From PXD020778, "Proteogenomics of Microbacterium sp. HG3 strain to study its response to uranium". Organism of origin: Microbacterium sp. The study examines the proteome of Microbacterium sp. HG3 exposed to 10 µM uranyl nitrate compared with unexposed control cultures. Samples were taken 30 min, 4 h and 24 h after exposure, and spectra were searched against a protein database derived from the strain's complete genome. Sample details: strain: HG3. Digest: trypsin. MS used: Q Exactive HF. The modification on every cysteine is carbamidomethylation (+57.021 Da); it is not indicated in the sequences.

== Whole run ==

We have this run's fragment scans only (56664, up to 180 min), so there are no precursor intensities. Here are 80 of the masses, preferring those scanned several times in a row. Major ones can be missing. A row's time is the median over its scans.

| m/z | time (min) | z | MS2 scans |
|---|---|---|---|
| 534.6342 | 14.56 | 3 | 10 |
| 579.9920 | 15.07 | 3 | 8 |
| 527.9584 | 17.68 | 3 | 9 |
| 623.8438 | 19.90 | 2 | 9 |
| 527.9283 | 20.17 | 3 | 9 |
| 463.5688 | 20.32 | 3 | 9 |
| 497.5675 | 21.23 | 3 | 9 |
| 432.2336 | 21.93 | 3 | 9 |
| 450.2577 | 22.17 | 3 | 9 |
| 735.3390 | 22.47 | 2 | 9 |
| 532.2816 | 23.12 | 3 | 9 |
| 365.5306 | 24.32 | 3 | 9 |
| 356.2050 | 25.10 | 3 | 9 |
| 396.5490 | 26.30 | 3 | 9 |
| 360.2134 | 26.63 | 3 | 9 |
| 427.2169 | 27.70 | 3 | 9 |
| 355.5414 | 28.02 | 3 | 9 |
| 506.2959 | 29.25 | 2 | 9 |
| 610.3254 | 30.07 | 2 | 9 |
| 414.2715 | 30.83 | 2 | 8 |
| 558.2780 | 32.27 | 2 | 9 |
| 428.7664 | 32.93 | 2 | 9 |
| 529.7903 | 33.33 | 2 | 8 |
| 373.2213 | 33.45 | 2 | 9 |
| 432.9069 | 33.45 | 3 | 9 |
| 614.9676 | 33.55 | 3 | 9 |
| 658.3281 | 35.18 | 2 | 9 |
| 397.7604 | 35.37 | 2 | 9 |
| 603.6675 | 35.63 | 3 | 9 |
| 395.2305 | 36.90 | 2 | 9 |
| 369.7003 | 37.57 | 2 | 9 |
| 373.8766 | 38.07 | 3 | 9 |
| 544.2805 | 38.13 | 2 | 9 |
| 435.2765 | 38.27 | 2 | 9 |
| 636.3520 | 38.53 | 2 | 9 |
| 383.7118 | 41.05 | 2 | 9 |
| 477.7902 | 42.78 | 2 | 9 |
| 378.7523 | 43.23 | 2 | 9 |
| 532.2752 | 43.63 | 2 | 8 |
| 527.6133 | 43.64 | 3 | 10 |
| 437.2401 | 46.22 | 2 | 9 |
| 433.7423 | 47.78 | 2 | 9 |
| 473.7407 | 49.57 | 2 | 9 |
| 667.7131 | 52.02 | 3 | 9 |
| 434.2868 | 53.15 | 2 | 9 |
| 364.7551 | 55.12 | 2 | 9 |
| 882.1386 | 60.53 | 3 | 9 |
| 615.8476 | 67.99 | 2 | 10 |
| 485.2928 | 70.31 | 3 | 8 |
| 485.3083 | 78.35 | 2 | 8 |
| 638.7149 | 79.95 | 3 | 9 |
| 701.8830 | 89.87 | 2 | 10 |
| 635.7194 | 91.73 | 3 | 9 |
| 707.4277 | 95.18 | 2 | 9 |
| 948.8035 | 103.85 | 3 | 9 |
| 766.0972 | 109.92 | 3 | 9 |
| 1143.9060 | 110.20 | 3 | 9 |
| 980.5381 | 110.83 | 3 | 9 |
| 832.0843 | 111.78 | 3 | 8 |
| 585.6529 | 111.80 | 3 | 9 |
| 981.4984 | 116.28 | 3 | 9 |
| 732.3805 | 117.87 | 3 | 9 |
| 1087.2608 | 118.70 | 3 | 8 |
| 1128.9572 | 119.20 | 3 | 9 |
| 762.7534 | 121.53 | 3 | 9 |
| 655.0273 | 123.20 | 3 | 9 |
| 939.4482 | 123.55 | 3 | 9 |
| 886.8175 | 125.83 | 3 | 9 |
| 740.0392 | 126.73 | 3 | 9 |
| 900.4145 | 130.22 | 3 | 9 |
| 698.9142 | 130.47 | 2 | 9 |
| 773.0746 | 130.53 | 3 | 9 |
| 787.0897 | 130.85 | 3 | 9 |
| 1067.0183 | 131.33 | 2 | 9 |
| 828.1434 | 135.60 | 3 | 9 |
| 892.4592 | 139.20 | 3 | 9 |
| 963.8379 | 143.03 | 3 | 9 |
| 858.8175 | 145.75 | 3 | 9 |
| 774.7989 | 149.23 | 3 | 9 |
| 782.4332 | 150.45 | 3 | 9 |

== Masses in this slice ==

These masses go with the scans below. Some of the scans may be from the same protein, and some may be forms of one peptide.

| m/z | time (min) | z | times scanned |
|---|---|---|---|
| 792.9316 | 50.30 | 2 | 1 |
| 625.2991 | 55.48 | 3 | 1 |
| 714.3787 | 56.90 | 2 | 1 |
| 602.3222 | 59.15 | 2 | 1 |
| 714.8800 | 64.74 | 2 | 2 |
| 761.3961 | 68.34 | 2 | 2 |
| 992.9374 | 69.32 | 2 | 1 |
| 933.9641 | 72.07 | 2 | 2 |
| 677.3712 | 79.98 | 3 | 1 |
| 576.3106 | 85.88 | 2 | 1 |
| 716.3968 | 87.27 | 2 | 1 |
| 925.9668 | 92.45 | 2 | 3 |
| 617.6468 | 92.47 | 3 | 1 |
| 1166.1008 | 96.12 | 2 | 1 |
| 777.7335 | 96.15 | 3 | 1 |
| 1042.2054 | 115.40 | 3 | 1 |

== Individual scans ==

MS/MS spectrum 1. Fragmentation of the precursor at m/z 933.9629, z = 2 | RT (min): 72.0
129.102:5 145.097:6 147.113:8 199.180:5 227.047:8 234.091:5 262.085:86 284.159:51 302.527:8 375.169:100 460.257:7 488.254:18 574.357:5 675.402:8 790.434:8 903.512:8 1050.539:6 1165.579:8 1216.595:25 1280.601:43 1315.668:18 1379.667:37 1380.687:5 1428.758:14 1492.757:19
Assignments:
147.11,y1 +K
574.36,y6
675.40,y7 +T
790.43,y8 +D
903.51,y9 +I
1050.54,y10 +M(ox)
1165.58,y11 +D
1280.60,y12 +D
1379.67,y13 +V
1492.76,y14 +L
262.09,b2 +TC
375.17,b3 +L
488.25,b4 +L
129.10,y1-H2O
1315.67,y13-CH4SO
1428.76,y14-CH4SO
234.09,a2
460.26,a4
Putative peptide: TCLLVDDM(ox)IDTGGTIVK (almost certain, 99%)
Protein: Ribose-phosphate diphosphokinase (NMQ05_06000, A0ACD4B9B2, Microbacterium maritypicum)

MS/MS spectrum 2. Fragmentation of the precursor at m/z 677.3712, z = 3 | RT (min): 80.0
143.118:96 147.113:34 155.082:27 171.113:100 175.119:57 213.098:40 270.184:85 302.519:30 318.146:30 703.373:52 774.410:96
Assignments:
175.12,y1 +R
703.37,y6
774.41,y7 +A
171.11,b2 +AV
270.18,b3 +V
143.12,a2
155.08,int. PG
318.15,int. PGY
Putative peptide: AVVIAEAPGYVSVASEIQAR (highly likely, 90%)
Protein: Alpha-ketoacid dehydrogenase subunit beta (NMQ05_05840, A0ACD4B9E4, Microbacterium maritypicum)

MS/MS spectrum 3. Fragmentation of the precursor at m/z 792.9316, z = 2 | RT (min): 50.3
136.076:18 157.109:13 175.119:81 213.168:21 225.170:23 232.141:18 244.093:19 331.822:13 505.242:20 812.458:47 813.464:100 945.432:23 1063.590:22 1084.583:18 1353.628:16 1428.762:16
Assignments:
175.12,y1 +R
945.43,y7
1428.76,y12
1063.59,b9
157.11,y1-H2O
505.24,y4-NH3
136.08,Y immonium
Putative peptide: RITVVAPYYPYSR (highly likely, 90%)
Protein: Ribose-phosphate diphosphokinase (NMQ05_06000, A0ACD4B9B2, Microbacterium maritypicum)

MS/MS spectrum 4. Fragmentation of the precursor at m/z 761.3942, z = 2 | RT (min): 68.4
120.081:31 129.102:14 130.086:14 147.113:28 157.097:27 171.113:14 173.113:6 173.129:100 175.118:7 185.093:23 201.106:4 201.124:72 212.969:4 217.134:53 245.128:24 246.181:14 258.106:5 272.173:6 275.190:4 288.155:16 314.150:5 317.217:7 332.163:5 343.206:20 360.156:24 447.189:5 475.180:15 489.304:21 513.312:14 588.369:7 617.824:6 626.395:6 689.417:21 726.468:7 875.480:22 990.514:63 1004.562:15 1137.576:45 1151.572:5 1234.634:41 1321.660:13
Assignments:
147.11,y1 +K
246.18,y2 +V
317.22,y3 +A
489.30,y5 +TA
588.37,y6 +V
689.42,y7 +T
875.48,y9 +DA
990.51,y10 +D
1137.58,y11 +F
1234.63,y12 +P
617.82,y12²⁺
1321.66,y13 +S
201.12,b2 +SL
288.16,b3 +S
129.10,y1-H2O
130.09,y1-NH3
173.13,a2
157.10,int. SP-CO
171.11,int. AV
185.09,int. SP
217.13,int. PF-CO
245.13,int. PF
360.16,int. PFD
447.19,int. SPFD
475.18,int. PFDD
120.08,F immonium
Putative peptide: SLSPFDDATVTAAVK (almost certain, 99%)
Protein: Alpha-ketoacid dehydrogenase subunit beta (NMQ05_05840, A0ACD4B9E4, Microbacterium maritypicum)

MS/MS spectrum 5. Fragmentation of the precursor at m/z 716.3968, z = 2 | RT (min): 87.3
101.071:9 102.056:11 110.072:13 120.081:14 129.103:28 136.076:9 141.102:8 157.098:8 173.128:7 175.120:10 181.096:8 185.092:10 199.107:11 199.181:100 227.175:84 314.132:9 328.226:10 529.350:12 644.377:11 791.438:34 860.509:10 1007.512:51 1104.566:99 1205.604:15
Assignments:
175.12,y1 +R
529.35,y5
644.38,y6 +D
791.44,y7 +F
1007.51,y9 +SE
1104.57,y10 +P
1205.60,y11 +T
227.18,b2 +LL
328.23,b3 +T
199.18,a2
157.10,int. PS-CO
181.10,int. TP-H2O
185.09,int. PS
199.11,int. TP
314.13,int. PSE
102.06,E immonium
120.08,F immonium
Putative peptide: LLTPSEFDVLAAR (almost certain, 99%)
Protein: Enterochelin ABC transporter permease (MLI01_21050, A0A4Y4B9X4, Microbacterium maritypicum)

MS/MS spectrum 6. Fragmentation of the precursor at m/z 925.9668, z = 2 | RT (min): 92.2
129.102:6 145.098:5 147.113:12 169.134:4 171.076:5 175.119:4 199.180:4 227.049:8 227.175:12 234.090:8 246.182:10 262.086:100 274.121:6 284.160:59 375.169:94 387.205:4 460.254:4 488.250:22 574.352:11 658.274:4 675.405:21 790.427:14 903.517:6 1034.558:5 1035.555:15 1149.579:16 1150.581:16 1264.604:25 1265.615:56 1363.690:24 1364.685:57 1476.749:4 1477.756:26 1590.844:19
Compared with scan 1, the neutral mass is about 15.99 Da lighter. The peaks in common include that scan's b2, b3, b4, y1, y6, y7, y8 and y9. Moved by the same mass: scan 1's y10 to 1034.56, y11 to 1149.58, y12 to 1264.60, y13 to 1363.69, y14 to 1476.75.
Assignments:
147.11,y1 +K
246.18,y2 +V
574.35,y6
675.41,y7 +T
790.43,y8 +D
903.52,y9 +I
1034.56,y10 +M
1149.58,y11 +D
1264.60,y12 +D
1363.69,y13 +V
1476.75,y14 +L
262.09,b2 +TC
375.17,b3 +L
488.25,b4 +L
129.10,y1-H2O
387.21,y8-NH3²⁺
234.09,a2
199.18,int. LL-CO
227.18,int. LL
274.12,int. CL
1150.58,y11+i
Putative peptide: TCLLVDDMIDTGGTIVK (almost certain, 99%)
Protein: Ribose-phosphate diphosphokinase (NMQ05_06000, A0ACD4B9B2, Microbacterium maritypicum)

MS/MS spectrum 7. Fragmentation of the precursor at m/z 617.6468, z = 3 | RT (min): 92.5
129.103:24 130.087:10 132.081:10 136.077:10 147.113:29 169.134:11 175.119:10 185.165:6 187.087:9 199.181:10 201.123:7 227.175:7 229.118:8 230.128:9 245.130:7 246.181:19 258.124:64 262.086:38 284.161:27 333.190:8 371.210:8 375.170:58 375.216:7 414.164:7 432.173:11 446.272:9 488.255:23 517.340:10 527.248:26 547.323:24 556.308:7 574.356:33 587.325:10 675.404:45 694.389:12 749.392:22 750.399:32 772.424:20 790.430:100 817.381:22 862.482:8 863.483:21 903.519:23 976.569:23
The same neutral mass as scan 6, in a different charge state and at about the same time. Recurring here: that scan's b3, b4, y1, y2, y6, y7, y8 and y9.
Assignments:
147.11,y1 +K
246.18,y2 +V
517.34,y5 +GTI
574.36,y6 +G
675.40,y7 +T
790.43,y8 +D
903.52,y9 +I
262.09,b2 +TC
375.17,b3 +L
488.26,b4 +L
587.33,b5 +V
817.38,b7 +DD
129.10,y1-H2O
130.09,y1-NH3
772.42,y8-H2O
199.18,int. LL-CO
201.12,int. ID-CO
227.18,int. LL
229.12,int. ID
245.13,int. MI
Putative peptide: TCLLVDDMIDTGGTIVK (almost certain, 99%)
Protein: Ribose-phosphate diphosphokinase (NMQ05_06000, A0ACD4B9B2, Microbacterium maritypicum)

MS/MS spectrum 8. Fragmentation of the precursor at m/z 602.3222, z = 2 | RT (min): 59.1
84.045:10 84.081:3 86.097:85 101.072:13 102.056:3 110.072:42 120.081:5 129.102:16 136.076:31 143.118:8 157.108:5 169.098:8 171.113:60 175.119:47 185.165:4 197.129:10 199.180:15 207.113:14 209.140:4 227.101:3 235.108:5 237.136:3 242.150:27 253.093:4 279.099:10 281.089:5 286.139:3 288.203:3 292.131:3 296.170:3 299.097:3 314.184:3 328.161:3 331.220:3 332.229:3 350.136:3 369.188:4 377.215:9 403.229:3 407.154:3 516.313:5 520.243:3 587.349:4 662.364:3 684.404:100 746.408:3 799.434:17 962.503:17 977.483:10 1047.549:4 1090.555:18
Assignments:
175.12,y1 +R
403.23,y3 +LD
516.31,y4 +L
587.35,y5 +A
684.40,y6 +P
799.43,y7 +D
962.50,y8 +Y
1090.56,y10 +GA
171.11,b2 +LG
242.15,b3 +A
520.24,b5 +YD
157.11,y1-H2O
143.12,a2
169.10,int. PA
207.11,int. AY-CO
235.11,int. AY
279.10,int. YD
292.13,int. GAY
350.14,int. AYD
407.15,int. GAYD
86.10,L/I immonium
136.08,Y immonium
Putative peptide: LGAYDPALLDR (almost certain, 99%)

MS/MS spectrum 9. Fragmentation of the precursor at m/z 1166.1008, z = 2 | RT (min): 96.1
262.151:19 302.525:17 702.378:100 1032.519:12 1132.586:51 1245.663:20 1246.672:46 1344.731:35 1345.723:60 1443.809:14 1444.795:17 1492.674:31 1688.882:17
Assignments:
262.15,y2 +SR
702.38,y6
1132.59,y10
1245.66,y11 +I
1344.73,y12 +V
1443.81,y13 +V
Putative peptide: LQDSSIDEVVITDTIPLTESR (highly likely, 90%)
Protein: Ribose-phosphate diphosphokinase (NMQ05_06000, A0ACD4B9B2, Microbacterium maritypicum)

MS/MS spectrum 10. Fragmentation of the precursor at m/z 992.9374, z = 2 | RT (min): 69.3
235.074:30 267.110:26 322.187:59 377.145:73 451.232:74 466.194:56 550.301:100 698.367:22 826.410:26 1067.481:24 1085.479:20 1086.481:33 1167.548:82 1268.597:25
Assignments:
466.19,y5
322.19,b3 +AIH
451.23,b4 +E
550.30,b5 +V
826.41,b7 +FE
1085.48,b10 +DGS
1067.48,b10-H2O
235.07,int. SM(ox)
267.11,int. HE
377.15,int. FGGD
Putative peptide: AIHEVFEDGSVTSM(ox)FGGDA (highly likely, 90%)
Protein: Ribose-phosphate diphosphokinase (NMQ05_06000, A0ACD4B9B2, Microbacterium maritypicum)

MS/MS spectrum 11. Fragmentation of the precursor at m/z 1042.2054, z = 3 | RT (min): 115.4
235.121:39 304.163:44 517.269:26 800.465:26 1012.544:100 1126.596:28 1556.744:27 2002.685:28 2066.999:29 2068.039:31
Assignments:
304.16,y2 +ER
517.27,y5 +AAA
800.47,y8 +AVI
1012.54,y10 +PD
1126.60,y11 +N
1556.74,y15
2067.00,y19
235.12,int. PH
Putative peptide: GDASVGFVLLVPHYLAETENPDAVIAAAER (about even, 60%) / something unlisted (about even, 40%)

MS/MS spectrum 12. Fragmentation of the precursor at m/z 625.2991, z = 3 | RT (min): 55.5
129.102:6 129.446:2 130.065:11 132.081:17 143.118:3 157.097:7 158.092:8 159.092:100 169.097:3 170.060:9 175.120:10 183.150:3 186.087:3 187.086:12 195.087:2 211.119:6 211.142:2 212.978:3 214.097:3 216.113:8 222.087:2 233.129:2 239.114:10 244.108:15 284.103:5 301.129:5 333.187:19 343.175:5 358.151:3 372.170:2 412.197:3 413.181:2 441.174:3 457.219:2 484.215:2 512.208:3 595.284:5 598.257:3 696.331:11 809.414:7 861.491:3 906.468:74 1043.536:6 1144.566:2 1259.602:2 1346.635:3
Assignments:
175.12,y1 +R
333.19,y3 +SA
595.28,y5 +FD
696.33,y6 +T
809.41,y7 +L
906.47,y8 +P
1043.54,y9 +H
1144.57,y10 +T
1259.60,y11 +D
1346.64,y12 +S
157.10,b2 +VG
343.18,b3 +W
457.22,b4 +N
158.09,y1-NH3
598.26,b6-NH3
129.10,a2
183.15,int. PL-CO
186.09,int. NA
211.12,int. TH-CO
211.14,int. PL
216.11,int. GW-CO
239.11,int. TH
244.11,int. GW
301.13,int. WN
358.15,int. GWN
372.17,int. WNA
441.17,int. SDTH
159.09,W immonium
Putative peptide: VGWNASDTHPLTFDSAR (almost certain, 99%)

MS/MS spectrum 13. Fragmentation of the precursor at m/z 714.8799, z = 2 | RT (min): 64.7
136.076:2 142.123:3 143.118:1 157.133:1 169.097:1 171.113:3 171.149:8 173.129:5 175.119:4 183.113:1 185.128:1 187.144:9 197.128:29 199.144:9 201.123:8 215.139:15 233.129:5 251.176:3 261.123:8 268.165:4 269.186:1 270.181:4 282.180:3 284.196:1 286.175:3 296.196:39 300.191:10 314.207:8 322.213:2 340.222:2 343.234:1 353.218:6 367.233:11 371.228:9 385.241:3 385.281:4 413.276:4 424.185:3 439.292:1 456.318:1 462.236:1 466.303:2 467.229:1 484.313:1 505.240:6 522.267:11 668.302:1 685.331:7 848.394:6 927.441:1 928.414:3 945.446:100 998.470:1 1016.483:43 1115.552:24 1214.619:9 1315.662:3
Assignments:
175.12,y1 +R
522.27,y4 +PYS
685.33,y5 +Y
848.39,y6 +Y
945.45,y7 +P
1016.48,y8 +A
1115.55,y9 +V
1214.62,y10 +V
1315.66,y11 +T
215.14,b2 +IT
314.21,b3 +V
413.28,b4 +V
484.31,b5 +A
505.24,y4-NH3
668.30,y5-NH3
927.44,y7-H2O
928.41,y7-NH3
998.47,y8-H2O
197.13,b2-H2O
296.20,b3-H2O
466.30,b5-H2O
187.14,a2
385.28,a4
456.32,a5
143.12,int. VA-CO
169.10,int. AP
171.11,int. VA
171.15,int. VV-CO
173.13,int. TV-CO
183.11,int. TV-H2O
199.14,int. VV
201.12,int. TV
233.13,int. PY-CO
261.12,int. PY
268.17,int. VAP
270.18,int. VVA
282.18,int. TVV-H2O
300.19,int. TVV
367.23,int. VVAP
371.23,int. TVVA
424.19,int. PYY
136.08,Y immonium
Putative peptide: ITVVAPYYPYSR (almost certain, 99%)
Protein: Ribose-phosphate diphosphokinase (NMQ05_06000, A0ACD4B9B2, Microbacterium maritypicum)

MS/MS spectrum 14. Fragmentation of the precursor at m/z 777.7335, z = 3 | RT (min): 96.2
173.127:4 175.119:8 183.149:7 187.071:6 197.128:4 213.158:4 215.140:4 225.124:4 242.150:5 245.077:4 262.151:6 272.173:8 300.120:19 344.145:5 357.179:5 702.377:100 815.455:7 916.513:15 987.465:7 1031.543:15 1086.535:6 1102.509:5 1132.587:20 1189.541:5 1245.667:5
Same neutral mass as scan 9, at another charge and at about the same time. Recurring here: that scan's y2, y6, y10 and y11.
Assignments:
175.12,y1 +R
262.15,y2 +S
702.38,y6
815.46,y7 +I
916.51,y8 +T
1031.54,y9 +D
1132.59,y10 +T
1245.67,y11 +I
242.15,b2 +LQ
357.18,b3 +D
987.47,b9
1086.54,b10 +V
225.12,b2-NH3
197.13,int. IT-H2O
213.16,int. VI
215.14,int. IT
245.08,int. DE
344.15,int. DEV
Putative peptide: LQDSSIDEVVITDTIPLTESR (almost certain, 99%)
Protein: Ribose-phosphate diphosphokinase (NMQ05_06000, A0ACD4B9B2, Microbacterium maritypicum)

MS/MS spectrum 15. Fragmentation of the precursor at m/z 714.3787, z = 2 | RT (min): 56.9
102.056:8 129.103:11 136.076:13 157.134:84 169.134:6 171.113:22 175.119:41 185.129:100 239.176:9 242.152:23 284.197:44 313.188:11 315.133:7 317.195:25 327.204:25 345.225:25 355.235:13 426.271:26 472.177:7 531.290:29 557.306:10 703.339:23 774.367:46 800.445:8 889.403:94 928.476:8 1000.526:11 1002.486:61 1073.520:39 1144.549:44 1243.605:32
Assignments:
175.12,y1 +R
317.20,y3 +AA
531.29,y5 +VD
703.34,y7 +GD
774.37,y8 +A
889.40,y9 +D
1002.49,y10 +I
1073.52,y11 +A
1144.55,y12 +A
185.13,b2 +AL
284.20,b3 +V
355.24,b4 +A
426.27,b5 +A
157.13,a2
171.11,int. VA
Putative peptide: ALVAAIDAGDVDAAR (almost certain, 99%)
Probable second peptide in the scan: AIGGEAEELPDGLR [z=2] - b3 242.15, y3 345.23, y5 557.31, y8 928.48

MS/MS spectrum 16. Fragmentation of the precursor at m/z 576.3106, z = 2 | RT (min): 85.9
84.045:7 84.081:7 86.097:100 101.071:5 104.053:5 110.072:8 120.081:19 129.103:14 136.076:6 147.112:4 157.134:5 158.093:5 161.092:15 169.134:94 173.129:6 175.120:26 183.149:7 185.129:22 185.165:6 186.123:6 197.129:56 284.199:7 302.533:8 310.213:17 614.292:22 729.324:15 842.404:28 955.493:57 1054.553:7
Assignments:
175.12,y1 +R
614.29,y4 +YFE
729.32,y5 +D
842.40,y6 +L
955.49,y7 +L
1054.55,y8 +V
197.13,b2 +PV
310.21,b3 +L
158.09,y1-NH3
169.13,a2
84.05,E-H2O immonium
86.10,L/I immonium
120.08,F immonium
136.08,Y immonium
Putative peptide: PVLLDYFER (almost certain, 99%)
Protein: Ribose-phosphate diphosphokinase (NMQ05_06000, A0ACD4B9B2, Microbacterium maritypicum)

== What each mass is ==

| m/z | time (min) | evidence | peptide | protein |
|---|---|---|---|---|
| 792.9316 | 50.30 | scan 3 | RITVVAPYYPYSR | Ribose-phosphate diphosphokinase (A0ACD4B9B2) |
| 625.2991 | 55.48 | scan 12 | VGWNASDTHPLTFDSAR | - |
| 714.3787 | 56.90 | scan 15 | ALVAAIDAGDVDAAR | - |
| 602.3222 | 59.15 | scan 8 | LGAYDPALLDR | - |
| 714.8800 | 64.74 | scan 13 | ITVVAPYYPYSR | Ribose-phosphate diphosphokinase (A0ACD4B9B2) |
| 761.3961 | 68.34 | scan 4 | SLSPFDDATVTAAVK | Alpha-ketoacid dehydrogenase subunit beta (A0ACD4B9E4) |
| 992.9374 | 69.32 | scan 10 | AIHEVFEDGSVTSM(ox)FGGDA | Ribose-phosphate diphosphokinase (A0ACD4B9B2) |
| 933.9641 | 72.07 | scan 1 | TCLLVDDM(ox)IDTGGTIVK | Ribose-phosphate diphosphokinase (A0ACD4B9B2) |
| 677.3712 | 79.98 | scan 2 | AVVIAEAPGYVSVASEIQAR | Alpha-ketoacid dehydrogenase subunit beta (A0ACD4B9E4) |
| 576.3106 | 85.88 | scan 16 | PVLLDYFER | Ribose-phosphate diphosphokinase (A0ACD4B9B2) |
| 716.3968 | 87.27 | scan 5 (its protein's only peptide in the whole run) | LLTPSEFDVLAAR | Enterochelin ABC transporter permease (A0A4Y4B9X4) (rests on one peptide) |
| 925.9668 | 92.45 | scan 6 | TCLLVDDMIDTGGTIVK | Ribose-phosphate diphosphokinase (A0ACD4B9B2) |
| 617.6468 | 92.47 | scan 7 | TCLLVDDMIDTGGTIVK | Ribose-phosphate diphosphokinase (A0ACD4B9B2) |
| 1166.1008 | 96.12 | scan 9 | LQDSSIDEVVITDTIPLTESR | Ribose-phosphate diphosphokinase (A0ACD4B9B2) |
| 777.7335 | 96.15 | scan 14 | LQDSSIDEVVITDTIPLTESR | Ribose-phosphate diphosphokinase (A0ACD4B9B2) |
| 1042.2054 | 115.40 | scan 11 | GDASVGFVLLVPHYLAETENPDAVIAAAER (uncertain) | - |

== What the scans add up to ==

- Scans 1, 3, 6, 7, 9, 10, 13, 14 and 16: 6 peptides of Ribose-phosphate diphosphokinase (NMQ05_06000, A0ACD4B9B2, Microbacterium maritypicum). These scans cover residues 108-120, 173-181, 243-259, 289-309 and 326-344 of its 344 residues.
- Scans 2 and 4: 2 peptides of Alpha-ketoacid dehydrogenase subunit beta (NMQ05_05840, A0ACD4B9E4, Microbacterium maritypicum). These scans cover residues 251-265 and 270-289 of its 341 residues.